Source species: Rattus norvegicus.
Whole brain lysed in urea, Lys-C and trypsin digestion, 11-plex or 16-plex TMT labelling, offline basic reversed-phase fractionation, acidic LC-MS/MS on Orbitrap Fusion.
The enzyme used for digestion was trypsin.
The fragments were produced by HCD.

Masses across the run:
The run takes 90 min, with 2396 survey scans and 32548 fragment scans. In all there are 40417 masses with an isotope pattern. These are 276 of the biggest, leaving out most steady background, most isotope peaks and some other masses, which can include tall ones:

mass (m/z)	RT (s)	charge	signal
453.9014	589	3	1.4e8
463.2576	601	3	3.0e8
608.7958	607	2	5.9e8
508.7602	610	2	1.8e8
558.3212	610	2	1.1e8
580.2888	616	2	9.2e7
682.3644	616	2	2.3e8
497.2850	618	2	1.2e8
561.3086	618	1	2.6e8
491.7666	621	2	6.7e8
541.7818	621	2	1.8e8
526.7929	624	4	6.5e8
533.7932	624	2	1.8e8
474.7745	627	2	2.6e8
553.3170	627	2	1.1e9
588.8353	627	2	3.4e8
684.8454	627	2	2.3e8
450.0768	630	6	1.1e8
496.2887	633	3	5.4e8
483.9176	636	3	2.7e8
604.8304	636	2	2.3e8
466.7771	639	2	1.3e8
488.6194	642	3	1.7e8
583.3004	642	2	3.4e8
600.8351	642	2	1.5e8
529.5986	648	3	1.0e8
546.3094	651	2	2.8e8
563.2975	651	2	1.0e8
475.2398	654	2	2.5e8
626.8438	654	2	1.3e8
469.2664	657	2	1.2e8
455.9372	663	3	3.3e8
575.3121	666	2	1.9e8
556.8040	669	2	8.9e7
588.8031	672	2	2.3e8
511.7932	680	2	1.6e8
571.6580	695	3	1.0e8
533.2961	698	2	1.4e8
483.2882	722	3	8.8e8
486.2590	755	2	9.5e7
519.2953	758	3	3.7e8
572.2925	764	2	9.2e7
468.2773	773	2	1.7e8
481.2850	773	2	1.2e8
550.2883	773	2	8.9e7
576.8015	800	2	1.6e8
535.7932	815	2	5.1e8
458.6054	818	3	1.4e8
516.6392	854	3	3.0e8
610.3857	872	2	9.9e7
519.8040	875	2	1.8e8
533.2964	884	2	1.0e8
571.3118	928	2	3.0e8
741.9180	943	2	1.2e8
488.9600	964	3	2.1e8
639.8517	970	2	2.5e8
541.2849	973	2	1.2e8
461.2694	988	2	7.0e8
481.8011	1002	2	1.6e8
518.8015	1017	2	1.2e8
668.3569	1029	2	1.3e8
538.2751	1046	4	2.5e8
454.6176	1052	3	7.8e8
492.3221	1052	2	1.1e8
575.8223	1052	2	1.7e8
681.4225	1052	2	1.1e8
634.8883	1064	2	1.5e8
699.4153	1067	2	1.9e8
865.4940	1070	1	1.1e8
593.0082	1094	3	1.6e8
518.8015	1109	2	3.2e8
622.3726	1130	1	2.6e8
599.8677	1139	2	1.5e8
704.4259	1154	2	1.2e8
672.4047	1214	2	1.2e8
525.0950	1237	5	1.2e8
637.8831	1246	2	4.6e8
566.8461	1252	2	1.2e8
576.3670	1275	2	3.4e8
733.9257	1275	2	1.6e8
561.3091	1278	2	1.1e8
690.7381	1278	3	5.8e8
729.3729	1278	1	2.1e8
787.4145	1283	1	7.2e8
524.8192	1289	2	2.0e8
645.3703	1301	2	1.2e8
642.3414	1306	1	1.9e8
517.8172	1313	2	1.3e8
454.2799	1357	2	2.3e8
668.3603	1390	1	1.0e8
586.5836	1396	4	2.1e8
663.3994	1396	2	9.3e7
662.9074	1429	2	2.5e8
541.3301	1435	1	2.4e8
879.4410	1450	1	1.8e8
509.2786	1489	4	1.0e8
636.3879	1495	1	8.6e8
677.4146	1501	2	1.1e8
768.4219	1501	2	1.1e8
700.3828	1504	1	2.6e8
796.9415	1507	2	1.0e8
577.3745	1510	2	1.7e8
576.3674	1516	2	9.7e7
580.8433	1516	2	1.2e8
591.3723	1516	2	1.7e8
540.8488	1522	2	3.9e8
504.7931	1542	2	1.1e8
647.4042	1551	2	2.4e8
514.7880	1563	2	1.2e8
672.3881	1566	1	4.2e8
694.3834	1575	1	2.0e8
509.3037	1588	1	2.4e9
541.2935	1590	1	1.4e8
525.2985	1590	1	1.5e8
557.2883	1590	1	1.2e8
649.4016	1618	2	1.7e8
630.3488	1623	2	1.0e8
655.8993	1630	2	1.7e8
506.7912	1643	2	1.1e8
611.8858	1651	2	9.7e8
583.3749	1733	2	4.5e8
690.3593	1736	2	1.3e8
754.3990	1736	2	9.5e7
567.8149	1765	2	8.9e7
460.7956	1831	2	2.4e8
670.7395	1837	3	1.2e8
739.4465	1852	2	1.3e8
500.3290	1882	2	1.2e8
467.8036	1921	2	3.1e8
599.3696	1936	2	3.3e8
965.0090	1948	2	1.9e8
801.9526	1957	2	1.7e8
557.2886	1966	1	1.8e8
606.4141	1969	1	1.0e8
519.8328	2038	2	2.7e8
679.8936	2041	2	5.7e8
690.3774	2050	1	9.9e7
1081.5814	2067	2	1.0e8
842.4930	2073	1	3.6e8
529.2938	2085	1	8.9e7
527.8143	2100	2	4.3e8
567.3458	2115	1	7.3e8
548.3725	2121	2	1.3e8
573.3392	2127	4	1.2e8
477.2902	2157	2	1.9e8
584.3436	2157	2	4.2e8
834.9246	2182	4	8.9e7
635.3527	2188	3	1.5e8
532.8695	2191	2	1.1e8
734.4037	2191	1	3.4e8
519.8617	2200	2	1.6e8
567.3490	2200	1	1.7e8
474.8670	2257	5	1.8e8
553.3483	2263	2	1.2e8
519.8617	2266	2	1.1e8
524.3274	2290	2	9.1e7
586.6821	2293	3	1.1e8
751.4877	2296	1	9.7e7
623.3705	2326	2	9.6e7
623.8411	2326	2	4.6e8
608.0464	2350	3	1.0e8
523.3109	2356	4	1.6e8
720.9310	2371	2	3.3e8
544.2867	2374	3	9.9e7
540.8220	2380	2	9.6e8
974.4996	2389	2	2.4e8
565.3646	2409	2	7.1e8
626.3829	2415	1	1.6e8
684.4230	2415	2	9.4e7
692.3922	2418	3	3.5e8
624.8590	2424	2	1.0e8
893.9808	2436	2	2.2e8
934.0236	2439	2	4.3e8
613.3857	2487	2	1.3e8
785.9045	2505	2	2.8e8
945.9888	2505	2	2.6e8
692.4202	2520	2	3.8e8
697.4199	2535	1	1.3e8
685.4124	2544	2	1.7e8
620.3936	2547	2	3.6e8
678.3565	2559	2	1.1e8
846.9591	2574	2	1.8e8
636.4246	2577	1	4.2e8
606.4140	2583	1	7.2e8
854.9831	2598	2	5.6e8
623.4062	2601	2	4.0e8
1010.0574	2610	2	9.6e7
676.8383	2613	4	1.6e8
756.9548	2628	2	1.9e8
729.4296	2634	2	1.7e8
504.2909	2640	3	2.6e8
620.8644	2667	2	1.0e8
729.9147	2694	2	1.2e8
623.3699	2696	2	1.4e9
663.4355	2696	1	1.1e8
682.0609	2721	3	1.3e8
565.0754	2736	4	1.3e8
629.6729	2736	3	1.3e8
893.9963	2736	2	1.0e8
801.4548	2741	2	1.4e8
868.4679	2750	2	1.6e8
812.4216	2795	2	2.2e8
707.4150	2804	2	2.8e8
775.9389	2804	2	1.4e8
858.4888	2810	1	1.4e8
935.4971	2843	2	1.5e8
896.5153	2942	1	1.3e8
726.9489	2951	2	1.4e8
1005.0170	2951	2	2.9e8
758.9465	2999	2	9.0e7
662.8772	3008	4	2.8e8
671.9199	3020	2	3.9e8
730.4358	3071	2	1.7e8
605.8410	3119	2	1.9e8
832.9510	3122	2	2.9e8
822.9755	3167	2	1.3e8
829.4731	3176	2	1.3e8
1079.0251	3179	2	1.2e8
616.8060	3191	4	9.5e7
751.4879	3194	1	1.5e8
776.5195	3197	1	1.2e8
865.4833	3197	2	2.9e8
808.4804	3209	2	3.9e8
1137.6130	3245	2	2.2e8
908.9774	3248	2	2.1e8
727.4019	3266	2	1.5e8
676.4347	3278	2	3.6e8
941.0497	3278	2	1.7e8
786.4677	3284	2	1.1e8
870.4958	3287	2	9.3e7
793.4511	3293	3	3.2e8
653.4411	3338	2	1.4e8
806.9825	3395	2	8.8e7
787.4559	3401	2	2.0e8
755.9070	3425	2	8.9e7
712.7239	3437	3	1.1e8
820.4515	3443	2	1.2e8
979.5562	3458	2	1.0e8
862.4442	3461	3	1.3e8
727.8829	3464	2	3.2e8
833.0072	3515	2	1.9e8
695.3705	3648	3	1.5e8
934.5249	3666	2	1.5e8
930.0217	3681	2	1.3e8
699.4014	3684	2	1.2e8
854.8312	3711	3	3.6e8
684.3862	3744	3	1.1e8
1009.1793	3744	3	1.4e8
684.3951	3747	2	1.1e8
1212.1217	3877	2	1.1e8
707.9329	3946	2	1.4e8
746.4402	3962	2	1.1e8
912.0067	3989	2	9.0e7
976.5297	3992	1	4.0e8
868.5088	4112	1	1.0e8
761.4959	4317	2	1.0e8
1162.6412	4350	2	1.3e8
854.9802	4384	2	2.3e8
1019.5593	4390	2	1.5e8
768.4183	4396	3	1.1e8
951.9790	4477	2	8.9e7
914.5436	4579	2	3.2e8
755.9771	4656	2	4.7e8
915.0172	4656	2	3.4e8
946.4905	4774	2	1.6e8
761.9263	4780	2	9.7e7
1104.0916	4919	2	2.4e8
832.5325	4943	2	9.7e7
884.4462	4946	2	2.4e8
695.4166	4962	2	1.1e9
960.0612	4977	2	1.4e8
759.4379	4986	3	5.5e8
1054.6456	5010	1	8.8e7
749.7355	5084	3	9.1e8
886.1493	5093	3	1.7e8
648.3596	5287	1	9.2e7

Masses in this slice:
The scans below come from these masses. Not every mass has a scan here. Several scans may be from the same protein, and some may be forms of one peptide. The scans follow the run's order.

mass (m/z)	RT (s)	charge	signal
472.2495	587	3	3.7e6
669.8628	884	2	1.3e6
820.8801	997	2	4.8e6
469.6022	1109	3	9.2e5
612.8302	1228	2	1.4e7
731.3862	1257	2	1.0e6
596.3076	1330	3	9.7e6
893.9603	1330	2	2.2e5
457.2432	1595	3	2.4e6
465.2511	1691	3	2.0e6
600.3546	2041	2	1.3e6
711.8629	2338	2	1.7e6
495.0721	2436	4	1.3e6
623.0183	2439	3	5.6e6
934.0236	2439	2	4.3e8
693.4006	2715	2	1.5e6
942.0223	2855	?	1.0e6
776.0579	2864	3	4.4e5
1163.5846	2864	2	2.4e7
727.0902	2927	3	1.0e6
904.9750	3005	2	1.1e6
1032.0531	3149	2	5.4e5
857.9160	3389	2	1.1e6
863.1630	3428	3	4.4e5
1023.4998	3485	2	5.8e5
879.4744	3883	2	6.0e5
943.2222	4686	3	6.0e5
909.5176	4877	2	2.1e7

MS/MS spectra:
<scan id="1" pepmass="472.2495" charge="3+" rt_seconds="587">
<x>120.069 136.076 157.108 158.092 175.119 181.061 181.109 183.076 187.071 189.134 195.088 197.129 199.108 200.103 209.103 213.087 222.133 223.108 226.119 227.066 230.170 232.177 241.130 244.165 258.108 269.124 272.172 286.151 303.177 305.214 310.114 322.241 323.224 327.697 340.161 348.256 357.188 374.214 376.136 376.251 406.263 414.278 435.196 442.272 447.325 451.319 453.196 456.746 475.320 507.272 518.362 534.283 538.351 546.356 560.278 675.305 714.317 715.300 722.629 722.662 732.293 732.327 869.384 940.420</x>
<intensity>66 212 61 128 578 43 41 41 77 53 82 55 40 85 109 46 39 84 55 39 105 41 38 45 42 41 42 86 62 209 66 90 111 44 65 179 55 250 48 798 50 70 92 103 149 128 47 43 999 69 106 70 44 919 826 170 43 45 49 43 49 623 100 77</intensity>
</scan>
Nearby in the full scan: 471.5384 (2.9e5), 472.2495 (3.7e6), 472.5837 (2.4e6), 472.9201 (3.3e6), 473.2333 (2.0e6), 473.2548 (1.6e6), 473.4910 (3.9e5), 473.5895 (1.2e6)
Best hit: (+304.21)-AVAHGDGEAQR 99%
Peak labels: b2 at 475.320 | b3 at 546.356 | y5 at 560.278 | b1 at 376.251 | y7 at 732.327 | y1 at 175.119 | y3 at 374.214 | intact tag at 305.214 | a1 at 348.256 | y6 at 675.305 | a2 at 447.325 | y1-17 at 158.092 | internal AH at 209.103 | a3 at 518.362 | y8 at 869.384 | y8(2+) at 435.196 | y2-17 at 286.151 | internal AQ at 200.103 | internal HG at 195.088 | y9 at 940.420 | internal GE at 187.071 | internal HGD at 310.114 | y2 at 303.177 | y1-18 at 157.108 | y3-17 at 357.188 | y7-17 at 715.300 | b7(2+) at 456.746 | y7-18 at 714.317 | internal GEA at 258.108 | internal AH-28 at 181.109

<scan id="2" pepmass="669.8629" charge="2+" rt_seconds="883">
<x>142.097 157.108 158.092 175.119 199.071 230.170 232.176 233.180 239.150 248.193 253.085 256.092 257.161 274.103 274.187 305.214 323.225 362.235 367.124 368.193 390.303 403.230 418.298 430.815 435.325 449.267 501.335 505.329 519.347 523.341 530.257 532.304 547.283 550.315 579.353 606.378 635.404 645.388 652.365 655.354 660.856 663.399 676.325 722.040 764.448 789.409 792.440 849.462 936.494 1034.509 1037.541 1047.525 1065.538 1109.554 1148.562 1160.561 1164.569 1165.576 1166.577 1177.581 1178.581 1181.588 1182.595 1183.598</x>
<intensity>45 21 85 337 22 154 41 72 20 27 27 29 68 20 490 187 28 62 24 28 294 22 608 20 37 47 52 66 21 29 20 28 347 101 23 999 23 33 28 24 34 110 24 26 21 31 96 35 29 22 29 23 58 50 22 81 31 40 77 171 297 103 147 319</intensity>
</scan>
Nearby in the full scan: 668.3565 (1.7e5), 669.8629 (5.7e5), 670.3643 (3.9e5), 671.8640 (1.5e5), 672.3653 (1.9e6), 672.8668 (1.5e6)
Best hit: (+304.21)-GSTLEGSEVR 99%
Peak labels: y2 at 274.187 | y5 at 547.283 | y1 at 175.119 | intact tag at 305.214 | b4 at 663.399 | b3 at 550.315 | b5 at 792.440 | y1-17 at 158.092 | y2-17 at 257.161 | b1 at 362.235 | b8 at 1065.538 | b2 at 449.267 | b6 at 849.462 | precursor-18(2+) at 660.856 | b4-18 at 645.388 | y7 at 789.409 | b7 at 936.494 | internal EGS-18 at 256.092 | a8 at 1037.541 | b3-18 at 532.304 | y6 at 676.325 | b8-18 at 1047.525 | a4 at 635.404 | y3 at 403.230 | a5 at 764.448 | y1-18 at 157.108 | y5-17 at 530.257 | internal EGS at 274.103

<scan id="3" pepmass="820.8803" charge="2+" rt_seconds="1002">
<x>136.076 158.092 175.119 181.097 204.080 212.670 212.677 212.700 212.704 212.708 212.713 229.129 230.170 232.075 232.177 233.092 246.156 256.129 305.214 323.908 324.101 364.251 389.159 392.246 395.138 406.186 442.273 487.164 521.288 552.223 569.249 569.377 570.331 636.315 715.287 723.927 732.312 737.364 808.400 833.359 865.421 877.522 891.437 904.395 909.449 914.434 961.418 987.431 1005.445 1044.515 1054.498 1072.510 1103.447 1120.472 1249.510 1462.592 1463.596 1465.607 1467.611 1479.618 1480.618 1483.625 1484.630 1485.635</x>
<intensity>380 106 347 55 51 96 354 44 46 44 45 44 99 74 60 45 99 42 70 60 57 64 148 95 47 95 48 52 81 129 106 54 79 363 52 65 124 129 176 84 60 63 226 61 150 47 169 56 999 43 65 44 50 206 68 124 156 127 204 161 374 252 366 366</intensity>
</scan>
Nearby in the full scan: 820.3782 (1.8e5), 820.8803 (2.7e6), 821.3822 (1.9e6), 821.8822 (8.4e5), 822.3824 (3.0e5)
Best hit: (+304.21)-SEDTATYYC(+57.02)AR 99%
Peak labels: y8 at 1005.445 | Y immonium at 136.076 | b3 at 636.315 | y1 at 175.119 | b6-18 at 891.437 | y9 at 1120.472 | b5 at 808.400 | b6 at 909.449 | y3-17 at 389.159 | y4-17 at 552.223 | b4 at 737.364 | y5 at 732.312 | y4 at 569.249 | y1-17 at 158.092 | y2 at 246.156 | y3 at 406.186 | b1 at 392.246 | y6 at 833.359 | b2 at 521.288 | internal C(+57.02)A at 232.075 | intact tag at 305.214 | y10 at 1249.510 | b7-18 at 1054.498 | a1 at 364.251 | y7 at 904.395 | internal YC(+57.02) at 324.101 | y8-18 at 987.431 | y5-17 at 715.287 | internal YYC(+57.02) at 487.164 | internal C(+57.02)A-28 at 204.080 | y9-17 at 1103.447 | internal YC(+57.02)A at 395.138 | y2-17 at 229.129 | b7 at 1072.510 | a7 at 1044.515

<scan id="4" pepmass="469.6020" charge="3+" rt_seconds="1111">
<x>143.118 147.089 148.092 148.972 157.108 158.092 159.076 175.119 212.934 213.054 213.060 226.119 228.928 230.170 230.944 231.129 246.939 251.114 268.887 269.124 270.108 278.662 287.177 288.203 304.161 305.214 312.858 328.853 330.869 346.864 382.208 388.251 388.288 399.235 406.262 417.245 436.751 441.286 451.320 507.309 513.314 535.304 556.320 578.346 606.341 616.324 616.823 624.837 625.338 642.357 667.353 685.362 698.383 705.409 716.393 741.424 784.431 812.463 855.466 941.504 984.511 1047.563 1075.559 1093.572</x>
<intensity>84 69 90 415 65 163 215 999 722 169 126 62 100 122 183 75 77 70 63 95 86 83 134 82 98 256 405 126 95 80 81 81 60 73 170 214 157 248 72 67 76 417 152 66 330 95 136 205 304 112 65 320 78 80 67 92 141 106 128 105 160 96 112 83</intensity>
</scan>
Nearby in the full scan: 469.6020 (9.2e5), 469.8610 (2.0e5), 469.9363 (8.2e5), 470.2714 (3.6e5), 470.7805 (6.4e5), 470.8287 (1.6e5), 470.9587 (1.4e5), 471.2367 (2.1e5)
Best hit: (+304.21)-TEAVERLER 99%
Peak labels: y1 at 175.119 | b2 at 535.304 | b3 at 606.341 | y5-17 at 685.362 | intact tag at 305.214 | y3 at 417.245 | b1 at 406.262 | y1-17 at 158.092 | y8-17 at 984.511 | y7(2+) at 436.751 | y4-17 at 556.320 | y6-17 at 784.431 | y4(2+) at 287.177 | y7-17 at 855.466 | y2 at 304.161 | y4-17(2+) at 278.662 | b4 at 705.409 | y3-18 at 399.235 | a2 at 507.309 | a3 at 578.346 | y1-18 at 157.108

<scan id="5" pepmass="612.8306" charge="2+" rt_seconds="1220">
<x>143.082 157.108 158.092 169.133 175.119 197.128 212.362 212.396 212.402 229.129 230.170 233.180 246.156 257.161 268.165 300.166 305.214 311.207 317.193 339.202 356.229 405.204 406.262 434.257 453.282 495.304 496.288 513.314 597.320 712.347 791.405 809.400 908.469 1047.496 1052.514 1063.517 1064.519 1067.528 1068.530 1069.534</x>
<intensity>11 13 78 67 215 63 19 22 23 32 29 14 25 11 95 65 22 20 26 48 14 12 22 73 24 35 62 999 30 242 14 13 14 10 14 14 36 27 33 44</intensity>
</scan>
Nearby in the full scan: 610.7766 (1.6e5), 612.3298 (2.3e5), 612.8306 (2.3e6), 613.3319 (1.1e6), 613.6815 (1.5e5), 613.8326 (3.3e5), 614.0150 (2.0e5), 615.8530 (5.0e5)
Best hit: (+304.21)-EYDPVAAR 99%
Peak labels: y5 at 513.314 | b3 at 712.347 | y1 at 175.119 | internal PVA at 268.165 | y1-17 at 158.092 | b1 at 434.257 | internal PV-28 at 169.133 | y3-17 at 300.166 | internal PV at 197.128 | y5-17 at 496.288 | internal PVAA at 339.202 | y2-17 at 229.129 | b2 at 597.320 | y3 at 317.193 | y2 at 246.156 | intact tag at 305.214 | a1 at 406.262 | b5 at 908.469 | y7 at 791.405 | y1-18 at 157.108 | b4 at 809.400 | internal AA at 143.082 | y5(2+) at 257.161

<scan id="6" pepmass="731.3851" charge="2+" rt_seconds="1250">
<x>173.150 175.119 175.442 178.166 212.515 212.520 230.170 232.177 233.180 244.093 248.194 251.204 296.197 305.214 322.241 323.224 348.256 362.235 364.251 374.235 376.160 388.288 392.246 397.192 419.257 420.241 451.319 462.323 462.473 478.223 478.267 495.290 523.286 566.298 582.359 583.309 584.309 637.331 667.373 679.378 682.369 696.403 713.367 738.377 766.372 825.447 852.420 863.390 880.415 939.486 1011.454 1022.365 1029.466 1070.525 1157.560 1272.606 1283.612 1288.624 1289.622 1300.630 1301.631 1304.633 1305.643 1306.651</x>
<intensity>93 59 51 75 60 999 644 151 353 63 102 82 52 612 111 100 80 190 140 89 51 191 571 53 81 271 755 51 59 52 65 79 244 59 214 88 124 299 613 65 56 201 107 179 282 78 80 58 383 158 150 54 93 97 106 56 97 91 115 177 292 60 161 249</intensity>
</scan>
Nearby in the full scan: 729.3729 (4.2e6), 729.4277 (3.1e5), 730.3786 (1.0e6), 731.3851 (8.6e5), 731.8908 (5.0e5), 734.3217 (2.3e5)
Best hit: (+304.21)-SMNENMK(+304.21) 99%
Peak labels: y1 at 451.319 | intact tag at 305.214 | b1 at 392.246 | b5 at 880.415 | b3 at 637.331 | b4 at 766.372 | b2 at 523.286 | y2 at 582.359 | y3 at 696.403 | a4 at 738.377 | y5 at 939.486 | b6 at 1011.454 | a1 at 364.251 | y6 at 1070.525 | a5 at 852.420 | a2 at 495.290 | y4 at 825.447 | y3-17 at 679.378 | b5-17 at 863.390

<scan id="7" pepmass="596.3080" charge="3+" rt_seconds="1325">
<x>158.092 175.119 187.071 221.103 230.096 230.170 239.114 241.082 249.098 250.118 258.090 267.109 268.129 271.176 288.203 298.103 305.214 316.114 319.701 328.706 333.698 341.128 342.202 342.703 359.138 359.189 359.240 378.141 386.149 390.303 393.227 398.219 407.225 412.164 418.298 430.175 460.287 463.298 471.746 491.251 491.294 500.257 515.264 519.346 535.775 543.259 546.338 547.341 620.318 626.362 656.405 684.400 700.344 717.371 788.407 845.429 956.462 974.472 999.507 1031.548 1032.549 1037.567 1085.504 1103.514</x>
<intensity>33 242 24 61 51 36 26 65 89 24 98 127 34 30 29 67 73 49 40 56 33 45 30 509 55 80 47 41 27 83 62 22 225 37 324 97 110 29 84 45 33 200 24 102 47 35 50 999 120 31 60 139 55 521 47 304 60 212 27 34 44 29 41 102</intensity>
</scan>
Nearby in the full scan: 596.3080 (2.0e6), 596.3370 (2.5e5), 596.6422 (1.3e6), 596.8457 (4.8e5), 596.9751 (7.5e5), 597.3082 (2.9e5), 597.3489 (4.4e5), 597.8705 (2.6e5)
Best hit: (+304.21)-LEHEEGAPC(+57.02)TAIR 99%
Peak labels: b2 at 547.341 | y6 at 717.371 | b3(2+) at 342.703 | b1 at 418.298 | y8 at 845.429 | y1 at 175.119 | b4(2+) at 407.225 | y9 at 974.472 | b6(2+) at 500.257 | b3 at 684.400 | internal EH at 267.109 | y5 at 620.318 | y4 at 460.287 | y10 at 1103.514 | a2 at 519.346 | internal PC(+57.02) at 258.090 | internal APC(+57.02)T at 430.175 | internal EH-18 at 249.098 | b5(2+) at 471.746 | a1 at 390.303 | y6(2+) at 359.189 | intact tag at 305.214 | internal EEG-18 at 298.103 | y9-18 at 956.462 | a3 at 656.405 | y6-17 at 700.344 | internal PC(+57.02)T at 359.138 | internal PC(+57.02)-28 at 230.096 | internal EEG at 316.114 | y3 at 359.240 | y7 at 788.407 | b7(2+) at 535.775 | internal PC(+57.02)T-18 at 341.128 | b6-18(2+) at 491.251 | y10-18 at 1085.504 | y10-18(2+) at 543.259 | b3-18(2+) at 333.698 | y1-17 at 158.092 | y2-17 at 271.176 | y2 at 288.203 | b6 at 999.507 | internal GAPC(+57.02) at 386.149 | internal EH-28 at 239.114 | internal EG at 187.071 | b4-18(2+) at 398.219

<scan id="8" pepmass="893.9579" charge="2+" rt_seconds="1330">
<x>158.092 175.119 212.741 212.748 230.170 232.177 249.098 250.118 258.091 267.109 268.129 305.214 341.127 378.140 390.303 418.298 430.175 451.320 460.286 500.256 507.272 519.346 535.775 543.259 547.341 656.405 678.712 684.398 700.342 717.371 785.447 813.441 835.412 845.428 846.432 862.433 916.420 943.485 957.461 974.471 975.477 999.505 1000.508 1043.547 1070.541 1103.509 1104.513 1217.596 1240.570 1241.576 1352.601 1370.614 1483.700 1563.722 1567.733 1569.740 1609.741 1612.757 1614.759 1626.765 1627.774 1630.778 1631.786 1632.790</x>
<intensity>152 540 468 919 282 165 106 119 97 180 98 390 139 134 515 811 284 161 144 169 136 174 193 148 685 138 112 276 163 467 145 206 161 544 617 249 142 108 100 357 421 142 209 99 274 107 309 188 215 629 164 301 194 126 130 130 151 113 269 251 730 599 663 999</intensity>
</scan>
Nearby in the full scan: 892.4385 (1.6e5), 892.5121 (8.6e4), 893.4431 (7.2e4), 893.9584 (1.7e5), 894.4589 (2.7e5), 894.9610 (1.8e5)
Same neutral mass as scan 7, in a different charge state and at about the same time. The peaks in common include scan 7's b6(2+), b7(2+), y1, y4, y6, y8, y9 and y10.
Best hit: (+304.21)-LEHEEGAPC(+57.02)TAIR 99%
Peak labels: b1 at 418.298 | b2 at 547.341 | y8 at 845.428 | y1 at 175.119 | a1 at 390.303 | y6 at 717.371 | y9+i at 975.477 | intact tag at 305.214 | y9 at 974.471 | internal APC(+57.02)T at 430.175 | b3 at 684.398 | b7 at 1070.541 | y11 at 1240.570 | b4 at 813.441 | b7(2+) at 535.775 | a2 at 519.346 | b6(2+) at 500.256 | y6-17 at 700.342 | y1-17 at 158.092 | y10-18(2+) at 543.259 | a4 at 785.447 | y4 at 460.286 | b6 at 999.505 | a3 at 656.405 | y10 at 1103.509

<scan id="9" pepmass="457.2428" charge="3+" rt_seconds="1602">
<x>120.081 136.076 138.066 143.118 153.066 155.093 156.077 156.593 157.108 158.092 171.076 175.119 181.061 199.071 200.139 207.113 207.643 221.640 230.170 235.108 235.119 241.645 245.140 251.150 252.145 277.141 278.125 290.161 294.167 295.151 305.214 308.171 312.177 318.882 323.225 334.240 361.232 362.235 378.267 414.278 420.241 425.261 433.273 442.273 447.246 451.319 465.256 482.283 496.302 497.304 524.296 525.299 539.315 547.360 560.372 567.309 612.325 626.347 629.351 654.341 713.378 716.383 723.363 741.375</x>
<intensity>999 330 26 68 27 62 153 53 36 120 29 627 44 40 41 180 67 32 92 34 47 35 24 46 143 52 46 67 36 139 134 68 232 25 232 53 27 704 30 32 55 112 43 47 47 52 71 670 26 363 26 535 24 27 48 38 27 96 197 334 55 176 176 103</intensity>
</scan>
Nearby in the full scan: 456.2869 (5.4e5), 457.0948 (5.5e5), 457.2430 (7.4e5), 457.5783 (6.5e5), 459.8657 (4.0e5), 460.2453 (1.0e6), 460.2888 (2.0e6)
Best hit: (+304.21)-GYESFGIHR 99%
Peak labels: F immonium at 120.081 | b1 at 362.235 | y4 at 482.283 | y1 at 175.119 | b2 at 525.299 | a2 at 497.304 | b3 at 654.341 | Y immonium at 136.076 | y2 at 312.177 | y5 at 629.351 | internal SF-28 at 207.113 | y6 at 716.383 | b4-18 at 723.363 | y2-17 at 295.151 | intact tag at 305.214 | y1-17 at 158.092 | y3 at 425.261 | b4 at 741.375 | a3 at 626.347 | y4-17 at 465.256 | internal GIH at 308.171 | a4 at 713.378 | y2(2+) at 156.593 | a1 at 334.240 | internal IH at 251.150 | y1-18 at 157.108 | y2-18 at 294.167 | y4(2+) at 241.645 | internal SF at 235.108 | y5-17 at 612.325

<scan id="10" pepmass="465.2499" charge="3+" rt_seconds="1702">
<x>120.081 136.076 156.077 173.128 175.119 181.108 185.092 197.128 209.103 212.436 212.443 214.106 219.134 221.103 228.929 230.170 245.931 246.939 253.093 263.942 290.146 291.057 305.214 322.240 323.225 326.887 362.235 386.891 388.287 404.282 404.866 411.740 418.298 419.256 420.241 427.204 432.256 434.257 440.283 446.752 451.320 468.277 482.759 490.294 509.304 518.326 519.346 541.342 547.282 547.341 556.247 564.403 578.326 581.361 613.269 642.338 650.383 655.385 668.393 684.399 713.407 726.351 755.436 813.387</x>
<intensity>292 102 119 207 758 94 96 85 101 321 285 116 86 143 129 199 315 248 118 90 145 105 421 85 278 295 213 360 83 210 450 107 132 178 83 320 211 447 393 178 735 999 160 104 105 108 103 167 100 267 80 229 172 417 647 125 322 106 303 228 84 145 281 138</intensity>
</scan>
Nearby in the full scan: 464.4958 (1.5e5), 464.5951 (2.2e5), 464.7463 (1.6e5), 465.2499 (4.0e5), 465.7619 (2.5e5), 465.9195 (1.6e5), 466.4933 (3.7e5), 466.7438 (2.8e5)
Best hit: (+304.21)-YLSLGEHDR 99%
Peak labels: b1 at 468.277 | y1 at 175.119 | y5 at 613.269 | intact tag at 305.214 | b2 at 581.361 | a1 at 440.283 | b3-18 at 650.383 | y3 at 427.204 | b3 at 668.393 | y2 at 290.146 | y6 at 726.351 | y7 at 813.387 | y3(2+) at 214.106 | Y immonium at 136.076 | y4 at 556.247

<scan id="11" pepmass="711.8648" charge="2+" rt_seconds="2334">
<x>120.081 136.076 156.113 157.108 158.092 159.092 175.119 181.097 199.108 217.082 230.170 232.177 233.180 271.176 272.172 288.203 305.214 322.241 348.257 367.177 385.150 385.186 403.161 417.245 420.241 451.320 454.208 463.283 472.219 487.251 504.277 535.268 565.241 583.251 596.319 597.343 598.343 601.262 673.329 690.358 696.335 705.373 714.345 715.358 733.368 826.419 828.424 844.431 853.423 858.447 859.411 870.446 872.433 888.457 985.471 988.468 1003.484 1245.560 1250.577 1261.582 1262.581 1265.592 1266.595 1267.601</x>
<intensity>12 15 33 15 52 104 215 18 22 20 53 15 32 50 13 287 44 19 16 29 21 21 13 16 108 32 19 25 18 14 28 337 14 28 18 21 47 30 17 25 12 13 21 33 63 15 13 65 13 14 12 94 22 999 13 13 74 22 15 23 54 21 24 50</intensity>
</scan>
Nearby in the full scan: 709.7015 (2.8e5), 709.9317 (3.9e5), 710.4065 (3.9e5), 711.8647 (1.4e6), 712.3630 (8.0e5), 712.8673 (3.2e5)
Best hit: (+304.21)-DDPTWSELR 99%
Peak labels: y7 at 888.457 | b2 at 535.268 | y2 at 288.203 | y1 at 175.119 | b1 at 420.241 | W immonium at 159.092 | y7-18 at 870.446 | y8 at 1003.484 | b4 at 733.368 | y1-17 at 158.092 | y2-17 at 271.176 | intact tag at 305.214 | b4-18 at 715.358 | internal PTWSE at 601.262 | internal PTW-18 at 367.177 | y4 at 504.277 | y5 at 690.358 | internal PT at 199.108 | internal WSE-18 at 385.150 | internal PTW at 385.186 | internal PTWSEL at 714.345 | internal SE at 217.082 | internal PTWS at 472.219 | internal PT-18 at 181.097 | y5-17 at 673.329 | y3 at 417.245 | y1-18 at 157.108 | y4-17 at 487.251 | internal WSE at 403.161 | b6-18 at 988.468 | y8-18 at 985.471 | a4 at 705.373

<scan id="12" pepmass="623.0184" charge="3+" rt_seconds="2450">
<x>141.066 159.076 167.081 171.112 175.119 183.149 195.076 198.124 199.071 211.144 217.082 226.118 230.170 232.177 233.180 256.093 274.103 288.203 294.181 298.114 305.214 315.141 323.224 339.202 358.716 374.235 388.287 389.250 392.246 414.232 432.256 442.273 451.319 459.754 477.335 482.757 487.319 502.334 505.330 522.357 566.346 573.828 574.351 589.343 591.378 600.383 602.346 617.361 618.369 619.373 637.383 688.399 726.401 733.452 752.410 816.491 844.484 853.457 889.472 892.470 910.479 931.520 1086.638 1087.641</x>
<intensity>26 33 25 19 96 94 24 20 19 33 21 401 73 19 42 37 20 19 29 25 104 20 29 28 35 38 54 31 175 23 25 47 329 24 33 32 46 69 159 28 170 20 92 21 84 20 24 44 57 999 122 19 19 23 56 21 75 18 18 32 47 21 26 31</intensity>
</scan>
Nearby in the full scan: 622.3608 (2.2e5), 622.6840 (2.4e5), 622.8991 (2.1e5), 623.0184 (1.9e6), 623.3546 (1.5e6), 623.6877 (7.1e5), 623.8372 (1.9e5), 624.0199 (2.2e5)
Best hit: (+304.21)-SLNPQLGTDADK(+304.21) 99%
Peak labels: b3 at 619.373 | internal PQ at 226.118 | y1 at 451.319 | b1 at 392.246 | y2 at 566.346 | b2 at 505.330 | y3 at 637.383 | intact tag at 305.214 | a3 at 591.378 | b5 at 844.484 | y4 at 752.410 | y6 at 910.479 | b2-18 at 487.319 | internal GTD-18 at 256.093 | a2 at 477.335 | internal GT at 159.076 | y6-18 at 892.470 | internal PQL at 339.202 | internal GT-18 at 141.066 | b3-17 at 602.346 | a5 at 816.491 | internal TD at 217.082 | internal GTD at 274.103 | internal PQ-28 at 198.124 | internal LG at 171.112 | internal TD-18 at 199.071 | y5 at 853.457

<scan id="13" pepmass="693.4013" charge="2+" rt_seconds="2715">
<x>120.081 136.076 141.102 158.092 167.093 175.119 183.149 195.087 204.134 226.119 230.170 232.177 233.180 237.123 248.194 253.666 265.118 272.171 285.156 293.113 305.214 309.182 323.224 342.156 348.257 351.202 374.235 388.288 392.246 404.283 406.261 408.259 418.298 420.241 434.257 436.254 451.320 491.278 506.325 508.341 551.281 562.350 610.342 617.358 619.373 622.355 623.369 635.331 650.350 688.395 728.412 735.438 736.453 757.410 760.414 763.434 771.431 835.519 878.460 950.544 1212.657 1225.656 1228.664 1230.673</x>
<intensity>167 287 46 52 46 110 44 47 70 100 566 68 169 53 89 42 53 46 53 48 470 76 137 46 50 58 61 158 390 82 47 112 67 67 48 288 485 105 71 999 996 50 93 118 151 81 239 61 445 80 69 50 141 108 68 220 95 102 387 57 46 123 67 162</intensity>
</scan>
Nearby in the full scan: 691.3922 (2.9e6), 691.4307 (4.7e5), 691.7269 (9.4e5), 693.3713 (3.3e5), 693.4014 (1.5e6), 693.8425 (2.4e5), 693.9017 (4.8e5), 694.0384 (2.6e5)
Best hit: (+304.21)-MDVIDGK(+304.21) 90%
Peak labels: y2 at 508.341 | b2 at 551.281 | y1 at 451.320 | intact tag at 305.214 | b3 at 650.350 | b5 at 878.460 | b1 at 436.254 | y3 at 623.369 | b4 at 763.434 | y4 at 736.453 | a1 at 408.259 | y5 at 835.519 | a3 at 622.355 | y6 at 950.544 | a4 at 735.438

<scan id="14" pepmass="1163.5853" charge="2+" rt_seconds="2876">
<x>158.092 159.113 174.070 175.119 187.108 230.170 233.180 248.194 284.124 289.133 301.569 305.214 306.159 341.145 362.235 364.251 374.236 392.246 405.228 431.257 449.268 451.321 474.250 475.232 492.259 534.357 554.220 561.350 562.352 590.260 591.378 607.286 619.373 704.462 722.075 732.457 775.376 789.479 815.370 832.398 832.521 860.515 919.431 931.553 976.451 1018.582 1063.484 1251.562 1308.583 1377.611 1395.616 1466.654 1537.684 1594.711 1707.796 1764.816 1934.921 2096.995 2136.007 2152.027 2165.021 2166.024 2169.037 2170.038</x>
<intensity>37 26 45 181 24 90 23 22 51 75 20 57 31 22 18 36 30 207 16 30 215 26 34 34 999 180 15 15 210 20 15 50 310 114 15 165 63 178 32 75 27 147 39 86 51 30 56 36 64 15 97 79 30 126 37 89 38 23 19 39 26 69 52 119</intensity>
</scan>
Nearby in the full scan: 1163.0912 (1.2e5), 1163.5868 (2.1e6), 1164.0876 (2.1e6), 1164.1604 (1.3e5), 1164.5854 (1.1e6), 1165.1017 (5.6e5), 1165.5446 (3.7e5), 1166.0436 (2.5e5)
Best hit: (+304.21)-SGLGLGAASGSTSGSGPADSVMR 99%
Peak labels: y4 at 492.259 | b4 at 619.373 | b2 at 449.268 | b3 at 562.352 | b1 at 392.246 | y1 at 175.119 | a3 at 534.357 | b6 at 789.479 | b5 at 732.457 | b7 at 860.515 | y18 at 1594.711 | a5 at 704.462 | y15 at 1395.616 | y20 at 1764.816 | b8 at 931.553 | y16 at 1466.654 | y2-17 at 289.133 | y8 at 832.398 | y14 at 1308.583 | y7 at 775.376 | intact tag at 305.214 | y11 at 1063.484 | internal PAD at 284.124 | y10 at 976.451 | y5 at 607.286 | y9 at 919.431 | y22 at 1934.921 | y1-17 at 158.092 | y19 at 1707.796 | a1 at 364.251 | y13 at 1251.562 | y4-17 at 475.232 | y4-18 at 474.250 | y8-17 at 815.370 | y2 at 306.159 | y17 at 1537.684 | b9 at 1018.582 | b2-18 at 431.257 | a7 at 832.521 | internal SV-28 at 159.113 | internal SV at 187.108 | internal GPAD at 341.145 | y5-17 at 590.260 | y3 at 405.228 | y15-18 at 1377.611 | a4 at 591.378

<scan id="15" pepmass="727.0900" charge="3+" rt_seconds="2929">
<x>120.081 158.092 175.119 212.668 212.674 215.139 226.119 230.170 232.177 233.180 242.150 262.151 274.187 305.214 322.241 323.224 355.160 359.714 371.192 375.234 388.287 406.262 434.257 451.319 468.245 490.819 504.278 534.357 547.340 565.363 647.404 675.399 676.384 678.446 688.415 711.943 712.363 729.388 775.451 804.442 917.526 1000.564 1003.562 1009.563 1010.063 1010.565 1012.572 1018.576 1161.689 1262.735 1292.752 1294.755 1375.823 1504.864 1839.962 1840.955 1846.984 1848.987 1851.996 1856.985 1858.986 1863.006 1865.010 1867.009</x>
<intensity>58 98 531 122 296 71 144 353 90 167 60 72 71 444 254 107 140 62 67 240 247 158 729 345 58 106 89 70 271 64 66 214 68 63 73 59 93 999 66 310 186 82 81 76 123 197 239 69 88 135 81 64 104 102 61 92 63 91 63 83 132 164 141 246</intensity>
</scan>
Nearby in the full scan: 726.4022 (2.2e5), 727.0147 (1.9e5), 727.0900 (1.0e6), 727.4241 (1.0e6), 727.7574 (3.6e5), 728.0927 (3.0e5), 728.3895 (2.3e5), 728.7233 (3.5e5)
Best hit: (+304.21)-ELQELTK(+304.21)PQELSR 99%
Peak labels: y6 at 729.388 | b1 at 434.257 | y1 at 175.119 | intact tag at 305.214 | b4 at 804.442 | b2 at 547.340 | y3 at 375.234 | b3 at 675.399 | b5 at 917.526 | a1 at 406.262 | internal PQ at 226.119 | internal PQE at 355.160 | y8 at 1262.735 | y9 at 1375.823 | y10 at 1504.864 | y1-17 at 158.092 | y6-17 at 712.363 | y4 at 504.278 | y7 at 1161.689 | b6-18 at 1000.564 | y9(2+) at 688.415 | y2 at 262.151 | internal LT at 215.139 | internal TK(+304.21) at 534.357 | b6 at 1018.576 | internal LQE at 371.192 | a3 at 647.404 | internal LQ at 242.150 | internal PQEL at 468.245

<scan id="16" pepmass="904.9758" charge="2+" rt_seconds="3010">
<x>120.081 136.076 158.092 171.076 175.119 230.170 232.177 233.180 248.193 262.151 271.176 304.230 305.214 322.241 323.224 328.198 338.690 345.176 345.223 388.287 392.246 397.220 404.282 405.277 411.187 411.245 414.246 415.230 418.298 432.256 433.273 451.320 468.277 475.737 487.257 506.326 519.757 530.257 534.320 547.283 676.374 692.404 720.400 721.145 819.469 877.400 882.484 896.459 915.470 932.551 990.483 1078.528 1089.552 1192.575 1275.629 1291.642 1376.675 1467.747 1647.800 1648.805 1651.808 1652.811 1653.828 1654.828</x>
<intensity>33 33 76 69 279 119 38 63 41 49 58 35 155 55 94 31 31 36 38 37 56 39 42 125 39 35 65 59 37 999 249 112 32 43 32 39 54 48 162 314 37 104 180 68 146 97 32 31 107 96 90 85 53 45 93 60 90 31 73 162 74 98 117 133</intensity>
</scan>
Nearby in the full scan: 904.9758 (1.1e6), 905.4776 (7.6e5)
Best hit: (+304.21)-QTWVITGGDDSGIR 99%
Peak labels: y4 at 432.256 | y5 at 547.283 | y1 at 175.119 | b1 at 433.273 | b3 at 720.400 | b2 at 534.320 | intact tag at 305.214 | b4 at 819.469 | a1 at 405.277 | a3 at 692.404 | y9 at 877.400 | b5 at 932.551 | y12 at 1275.629 | y10 at 990.483 | y13 at 1376.675 | y1-17 at 158.092 | y4-18 at 414.246 | y4-17 at 415.230 | y2-17 at 271.176 | y11 at 1089.552 | y5-17 at 530.257 | a2 at 506.326 | y3 at 345.223 | precursor-17(2+) at 896.459 | y3-17 at 328.198

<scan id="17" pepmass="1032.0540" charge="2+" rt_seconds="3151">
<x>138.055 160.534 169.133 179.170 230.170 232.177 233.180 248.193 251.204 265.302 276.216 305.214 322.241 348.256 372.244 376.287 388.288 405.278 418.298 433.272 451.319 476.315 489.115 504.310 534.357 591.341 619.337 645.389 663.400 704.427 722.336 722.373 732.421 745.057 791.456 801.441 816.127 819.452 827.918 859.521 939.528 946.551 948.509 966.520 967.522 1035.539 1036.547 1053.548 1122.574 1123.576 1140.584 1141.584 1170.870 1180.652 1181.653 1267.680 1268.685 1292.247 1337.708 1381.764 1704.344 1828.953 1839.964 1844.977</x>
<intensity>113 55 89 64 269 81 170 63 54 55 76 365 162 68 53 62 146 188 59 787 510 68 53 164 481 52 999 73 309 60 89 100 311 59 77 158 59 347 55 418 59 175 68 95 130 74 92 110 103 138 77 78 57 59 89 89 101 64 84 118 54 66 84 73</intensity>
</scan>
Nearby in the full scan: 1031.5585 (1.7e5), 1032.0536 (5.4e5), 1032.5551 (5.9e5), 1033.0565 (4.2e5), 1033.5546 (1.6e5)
Best hit: (+304.21)-QADLSFSSPVEM(+15.99)K(+304.21) 99%
Peak labels: b3 at 619.337 | b1 at 433.272 | y1 at 451.319 | y2-64 at 534.357 | y5-64 at 859.521 | intact tag at 305.214 | b5 at 819.452 | b4 at 732.421 | y3-64 at 663.400 | a1 at 405.278 | y6-64 at 946.551 | b2 at 504.310 | b5-18 at 801.441 | b8-18+i at 1123.576 | b7 at 1053.548 | b8-18 at 1122.574 | y9-64+i at 1268.685 | b6 at 966.520 | b7-18+i at 1036.547 | y9-64 at 1267.680 | b8+i at 1141.584 | b8 at 1140.584 | a5 at 791.456 | b7-18 at 1035.539 | a2 at 476.315 | b6-18 at 948.509 | a4 at 704.427 | y8-64 at 1180.652 | a3 at 591.341

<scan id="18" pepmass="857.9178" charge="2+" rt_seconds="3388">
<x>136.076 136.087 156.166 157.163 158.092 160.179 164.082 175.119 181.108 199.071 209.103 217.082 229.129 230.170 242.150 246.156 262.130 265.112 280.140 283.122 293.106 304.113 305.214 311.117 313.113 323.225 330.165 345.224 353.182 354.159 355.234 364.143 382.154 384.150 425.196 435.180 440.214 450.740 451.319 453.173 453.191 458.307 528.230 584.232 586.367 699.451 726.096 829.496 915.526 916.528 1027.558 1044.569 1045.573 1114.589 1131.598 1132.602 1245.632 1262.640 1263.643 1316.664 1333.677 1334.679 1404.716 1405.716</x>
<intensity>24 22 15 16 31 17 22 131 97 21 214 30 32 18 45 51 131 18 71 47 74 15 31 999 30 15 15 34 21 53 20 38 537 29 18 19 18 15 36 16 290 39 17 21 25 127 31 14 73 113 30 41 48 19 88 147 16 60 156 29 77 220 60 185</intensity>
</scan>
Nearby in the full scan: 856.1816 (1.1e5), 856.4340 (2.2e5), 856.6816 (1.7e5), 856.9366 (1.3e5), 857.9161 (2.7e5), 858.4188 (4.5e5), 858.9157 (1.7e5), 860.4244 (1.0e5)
Best hit: (+42.01)-MHAAMSESELQLVAR 99%
Peak labels: b2 at 311.117 | b3 at 382.154 | b4 at 453.191 | internal HA at 209.103 | y1 at 175.119 | y6 at 699.451 | internal HA-28 at 181.108 | y10 at 1131.598 | y12 at 1333.677 | b2-18 at 293.106 | y8 at 915.526 | internal HAA at 280.140 | y13 at 1404.716 | y11 at 1262.640 | a3 at 354.159 | y2 at 246.156 | y9+i at 1045.573 | a2 at 283.122 | internal LQ at 242.150 | y9 at 1044.569 | y4 at 458.307 | b3-18 at 364.143 | y3 at 345.224 | y2-17 at 229.129 | y1-17 at 158.092 | internal SE at 217.082 | y5 at 586.367 | internal SE-18 at 199.071 | b5 at 584.232 | internal LQL at 355.234 | b4-18 at 435.180 | a4 at 425.196 | internal SES at 304.113 | internal SEL at 330.165

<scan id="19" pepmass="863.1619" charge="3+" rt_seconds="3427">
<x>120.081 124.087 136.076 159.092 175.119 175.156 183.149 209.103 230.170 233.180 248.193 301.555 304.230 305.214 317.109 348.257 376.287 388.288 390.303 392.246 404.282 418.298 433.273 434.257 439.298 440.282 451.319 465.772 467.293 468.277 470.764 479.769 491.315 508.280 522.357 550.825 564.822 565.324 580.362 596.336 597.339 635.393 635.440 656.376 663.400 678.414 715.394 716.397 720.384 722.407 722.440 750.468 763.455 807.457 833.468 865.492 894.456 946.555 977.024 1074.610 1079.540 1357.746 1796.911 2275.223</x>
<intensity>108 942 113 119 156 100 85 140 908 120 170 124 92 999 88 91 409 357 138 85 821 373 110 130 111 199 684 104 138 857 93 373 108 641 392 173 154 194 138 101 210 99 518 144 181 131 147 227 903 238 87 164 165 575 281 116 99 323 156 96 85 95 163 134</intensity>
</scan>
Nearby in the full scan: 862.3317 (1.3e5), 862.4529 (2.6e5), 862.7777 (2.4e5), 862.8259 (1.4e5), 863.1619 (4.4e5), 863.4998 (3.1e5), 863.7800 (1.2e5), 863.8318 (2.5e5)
Best hit: (+304.21)-VSNDIIQSK(+304.21)EDDIK(+304.21)A 99%
Peak labels: intact tag at 305.214 | b4 at 720.384 | b1 at 404.282 | y3 at 635.440 | a1 at 376.287 | y2 at 522.357 | b6 at 946.555 | b5 at 833.468 | y4 at 750.468 | b12(2+) at 977.024 | y5 at 865.492 | b2 at 491.315 | b7 at 1074.610 | internal SND at 317.109

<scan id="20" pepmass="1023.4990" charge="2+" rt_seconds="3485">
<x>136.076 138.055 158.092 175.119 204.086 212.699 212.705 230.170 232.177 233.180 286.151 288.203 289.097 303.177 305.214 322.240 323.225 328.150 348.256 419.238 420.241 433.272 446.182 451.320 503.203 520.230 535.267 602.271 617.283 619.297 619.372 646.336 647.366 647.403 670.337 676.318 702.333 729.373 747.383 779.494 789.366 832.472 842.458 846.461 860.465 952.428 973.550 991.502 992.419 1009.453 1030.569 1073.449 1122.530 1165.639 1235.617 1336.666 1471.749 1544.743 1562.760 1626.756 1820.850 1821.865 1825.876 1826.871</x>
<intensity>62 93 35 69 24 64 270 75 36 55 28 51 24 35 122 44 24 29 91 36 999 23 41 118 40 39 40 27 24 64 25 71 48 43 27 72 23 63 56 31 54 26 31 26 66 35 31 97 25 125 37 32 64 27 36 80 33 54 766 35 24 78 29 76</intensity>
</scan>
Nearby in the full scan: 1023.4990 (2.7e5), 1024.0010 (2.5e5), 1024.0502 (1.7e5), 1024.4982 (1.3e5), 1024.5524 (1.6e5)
Best hit: (+304.21)-DPETLLGYSM(+15.99)VGC(+57.02)QR 99%
Peak labels: b1 at 420.241 | y14-64 at 1562.760 | y9-64 at 1009.453 | intact tag at 305.214 | precursor-64(2+) at 991.502 | y12-64 at 1336.666 | b3 at 646.336 | y1 at 175.119 | b5 at 860.465 | y10-64 at 1122.530 | y5 at 619.297 | b4-18 at 729.373 | Y immonium at 136.076 | b4 at 747.383 | y7-64 at 789.366 | y3-17 at 446.182 | y4-17 at 503.203 | y4 at 520.230 | b7 at 1030.569 | y11-64 at 1235.617 | y1-17 at 158.092 | y8-64 at 952.428 | y14 at 1626.756 | y2 at 303.177 | y9 at 1073.449 | b5-18 at 842.458 | b6 at 973.550 | internal PET at 328.150 | y2-17 at 286.151 | y5-17 at 602.271 | a5 at 832.472 | y6-64 at 702.333

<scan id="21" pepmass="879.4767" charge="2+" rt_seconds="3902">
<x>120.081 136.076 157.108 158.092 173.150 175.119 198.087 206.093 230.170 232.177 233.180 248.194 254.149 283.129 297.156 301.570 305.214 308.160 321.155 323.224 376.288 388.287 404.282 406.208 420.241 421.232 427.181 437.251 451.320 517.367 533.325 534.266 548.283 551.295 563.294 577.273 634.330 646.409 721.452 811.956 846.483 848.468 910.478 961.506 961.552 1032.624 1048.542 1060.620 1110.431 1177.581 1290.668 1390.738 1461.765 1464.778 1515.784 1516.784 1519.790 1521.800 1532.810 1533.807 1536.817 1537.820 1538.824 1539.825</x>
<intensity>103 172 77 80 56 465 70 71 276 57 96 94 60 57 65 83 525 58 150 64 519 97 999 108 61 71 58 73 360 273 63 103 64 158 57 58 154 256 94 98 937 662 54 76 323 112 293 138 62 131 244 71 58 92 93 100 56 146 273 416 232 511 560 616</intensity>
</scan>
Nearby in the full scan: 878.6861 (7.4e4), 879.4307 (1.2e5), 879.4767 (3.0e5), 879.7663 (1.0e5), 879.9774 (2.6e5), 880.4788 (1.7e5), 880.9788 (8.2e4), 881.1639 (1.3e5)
Best hit: (+304.21)-VLESDLVM(+15.99)NVYR 99%
Peak labels: b1 at 404.282 | y7-64 at 846.483 | b5 at 848.468 | intact tag at 305.214 | a1 at 376.288 | y1 at 175.119 | b6 at 961.552 | y9-64 at 1048.542 | b2 at 517.367 | b3 at 646.409 | y11-64 at 1290.668 | Y immonium at 136.076 | y4 at 551.295 | y5-64 at 634.330 | y2-17 at 321.155 | b7 at 1060.620 | y10-64 at 1177.581 | a7 at 1032.624 | y4-17 at 534.266 | y1-17 at 158.092 | y1-18 at 157.108 | y8-64 at 961.506 | y3 at 437.251 | y7 at 910.478

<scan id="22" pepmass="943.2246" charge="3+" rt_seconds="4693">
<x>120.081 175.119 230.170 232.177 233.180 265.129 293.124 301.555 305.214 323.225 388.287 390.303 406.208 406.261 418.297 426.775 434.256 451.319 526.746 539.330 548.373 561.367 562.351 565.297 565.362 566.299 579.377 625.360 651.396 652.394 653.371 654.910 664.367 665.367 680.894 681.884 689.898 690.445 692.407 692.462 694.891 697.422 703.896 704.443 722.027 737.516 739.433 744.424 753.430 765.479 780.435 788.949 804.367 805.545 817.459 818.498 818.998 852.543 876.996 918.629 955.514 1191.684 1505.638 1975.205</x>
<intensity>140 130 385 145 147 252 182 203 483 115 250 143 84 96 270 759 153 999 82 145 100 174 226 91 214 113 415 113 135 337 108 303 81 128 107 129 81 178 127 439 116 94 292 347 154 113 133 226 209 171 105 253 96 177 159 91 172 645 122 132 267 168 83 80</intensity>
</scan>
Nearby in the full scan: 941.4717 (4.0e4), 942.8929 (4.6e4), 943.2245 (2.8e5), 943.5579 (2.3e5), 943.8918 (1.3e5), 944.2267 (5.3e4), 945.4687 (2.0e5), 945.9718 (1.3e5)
Best hit: (+304.21)-K(+304.21)DPQGNGTVAGFELLLQK(+304.21) 99%
Peak labels: y1 at 451.319 | b2(2+) at 426.775 | b2 at 852.543 | intact tag at 305.214 | y3 at 692.462 | y2 at 579.377 | b8(2+) at 703.896 | b13(2+) at 955.514 | b10(2+) at 788.949 | y2-17 at 562.351 | b9-18(2+) at 744.424 | b9(2+) at 753.430 | y4 at 805.545 | y2-18 at 561.367 | b11(2+) at 817.459 | b4(2+) at 539.330 | F immonium at 120.081 | y5 at 918.629 | b8-18(2+) at 694.891 | b1 at 737.516 | b7(2+) at 653.371 | b10-17(2+) at 780.435

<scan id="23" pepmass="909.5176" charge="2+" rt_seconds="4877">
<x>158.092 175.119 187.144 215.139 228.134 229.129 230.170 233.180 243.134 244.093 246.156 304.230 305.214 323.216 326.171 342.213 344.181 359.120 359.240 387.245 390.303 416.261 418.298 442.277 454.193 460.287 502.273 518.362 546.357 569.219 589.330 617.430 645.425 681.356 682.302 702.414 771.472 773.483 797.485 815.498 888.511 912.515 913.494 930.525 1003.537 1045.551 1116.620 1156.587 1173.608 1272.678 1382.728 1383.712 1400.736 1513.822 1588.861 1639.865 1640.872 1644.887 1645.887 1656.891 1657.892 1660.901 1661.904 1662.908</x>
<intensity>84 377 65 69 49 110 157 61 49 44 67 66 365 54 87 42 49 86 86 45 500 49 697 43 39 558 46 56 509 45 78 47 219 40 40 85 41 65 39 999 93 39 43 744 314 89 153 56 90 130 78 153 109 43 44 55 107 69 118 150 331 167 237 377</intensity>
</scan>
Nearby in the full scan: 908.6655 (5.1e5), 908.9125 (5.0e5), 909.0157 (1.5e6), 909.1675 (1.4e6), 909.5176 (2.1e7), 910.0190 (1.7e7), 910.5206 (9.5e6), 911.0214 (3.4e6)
Best hit: (+304.21)-IQVQDDLLETLAR 99%
Peak labels: y7 at 815.498 | y8 at 930.525 | b1 at 418.298 | y4 at 460.287 | b2 at 546.357 | a1 at 390.303 | y1 at 175.119 | intact tag at 305.214 | b6 at 1003.537 | b3 at 645.425 | b7 at 1116.620 | y12-17 at 1383.712 | y11 at 1272.678 | y2-17 at 229.129 | y12 at 1400.736 | b5 at 888.511 | y10 at 1173.608 | y9 at 1045.551 | internal LET-18 at 326.171 | y3 at 359.240 | internal QDD at 359.120 | y6 at 702.414 | y1-17 at 158.092 | y12-18 at 1382.728 | y5 at 589.330 | internal TL at 215.139 | y2 at 246.156 | b4 at 773.483 | internal TL-28 at 187.144 | y10-17 at 1156.587 | a2 at 518.362 | internal QV at 228.134 | internal LET at 344.181 | internal LE at 243.134 | a3 at 617.430 | internal QD at 244.093 | y4-18 at 442.277 | y8-17 at 913.494 | y3-17 at 342.213 | y7-18 at 797.485 | y8-18 at 912.515

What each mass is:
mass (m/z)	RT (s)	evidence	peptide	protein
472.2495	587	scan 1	(+304.21)-AVAHGDGEAQR	Fasn
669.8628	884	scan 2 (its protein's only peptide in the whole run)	(+304.21)-GSTLEGSEVR	Eif2d (rests on one peptide)
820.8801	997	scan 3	(+304.21)-SEDTATYYC(+57.02)AR	a variant or close relative of LOC367586 protein (Q5M7V3)
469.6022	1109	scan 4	(+304.21)-TEAVERLER	Myh14
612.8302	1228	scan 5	(+304.21)-EYDPVAAR	Mapre1
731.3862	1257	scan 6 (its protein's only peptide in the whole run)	(+304.21)-SMNENMK(+304.21)	Plgrkt (rests on one peptide)
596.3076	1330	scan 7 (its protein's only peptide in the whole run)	(+304.21)-LEHEEGAPC(+57.02)TAIR	Usp11 (or a close relative) (rests on one peptide)
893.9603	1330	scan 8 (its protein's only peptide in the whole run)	(+304.21)-LEHEEGAPC(+57.02)TAIR	Usp11 (or a close relative) (rests on one peptide)
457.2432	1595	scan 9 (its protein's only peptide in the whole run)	(+304.21)-GYESFGIHR	Gbe1 (rests on one peptide)
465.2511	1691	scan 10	(+304.21)-YLSLGEHDR	Madd
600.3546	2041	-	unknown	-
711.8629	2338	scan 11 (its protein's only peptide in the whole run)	(+304.21)-DDPTWSELR	Dmxl1 (rests on one peptide)
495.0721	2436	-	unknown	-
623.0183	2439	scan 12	(+304.21)-SLNPQLGTDADK(+304.21)	Ldha
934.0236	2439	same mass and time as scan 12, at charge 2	(+304.21)-SLNPQLGTDADK(+304.21)	Ldha
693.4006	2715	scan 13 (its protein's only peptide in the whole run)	(+304.21)-MDVIDGK(+304.21)	Panx1 (rests on one peptide)
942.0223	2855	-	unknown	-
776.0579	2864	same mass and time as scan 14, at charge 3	(+304.21)-SGLGLGAASGSTSGSGPADSVMR	Map6
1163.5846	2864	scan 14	(+304.21)-SGLGLGAASGSTSGSGPADSVMR	Map6
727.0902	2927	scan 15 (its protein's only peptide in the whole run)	(+304.21)-ELQELTK(+304.21)PQELSR	Xrcc5 (rests on one peptide)
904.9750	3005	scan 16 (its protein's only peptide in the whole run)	(+304.21)-QTWVITGGDDSGIR	Wdr6 (rests on one peptide)
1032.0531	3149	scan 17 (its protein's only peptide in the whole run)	(+304.21)-QADLSFSSPVEM(+15.99)K(+304.21)	Hnrnpc (rests on one peptide)
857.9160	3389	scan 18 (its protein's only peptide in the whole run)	(+42.01)-MHAAMSESELQLVAR	Galns (rests on one peptide)
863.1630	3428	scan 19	(+304.21)-VSNDIIQSK(+304.21)EDDIK(+304.21)A	Ncam2
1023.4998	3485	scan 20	(+304.21)-DPETLLGYSM(+15.99)VGC(+57.02)QR	Fasn
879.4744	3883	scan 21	(+304.21)-VLESDLVM(+15.99)NVYR	Fasn
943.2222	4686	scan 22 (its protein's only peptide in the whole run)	(+304.21)-K(+304.21)DPQGNGTVAGFELLLQK(+304.21)	Gas7 (rests on one peptide)
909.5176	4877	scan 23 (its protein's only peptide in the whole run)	(+304.21)-IQVQDDLLETLAR	Adam11 (rests on one peptide)

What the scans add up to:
- Scans 1, 20 and 21: 3 peptides of Fatty acid synthase (Fasn, P12785). These scans cover residues 123-137, 1489-1500 and 2110-2120 of its 2505 residues.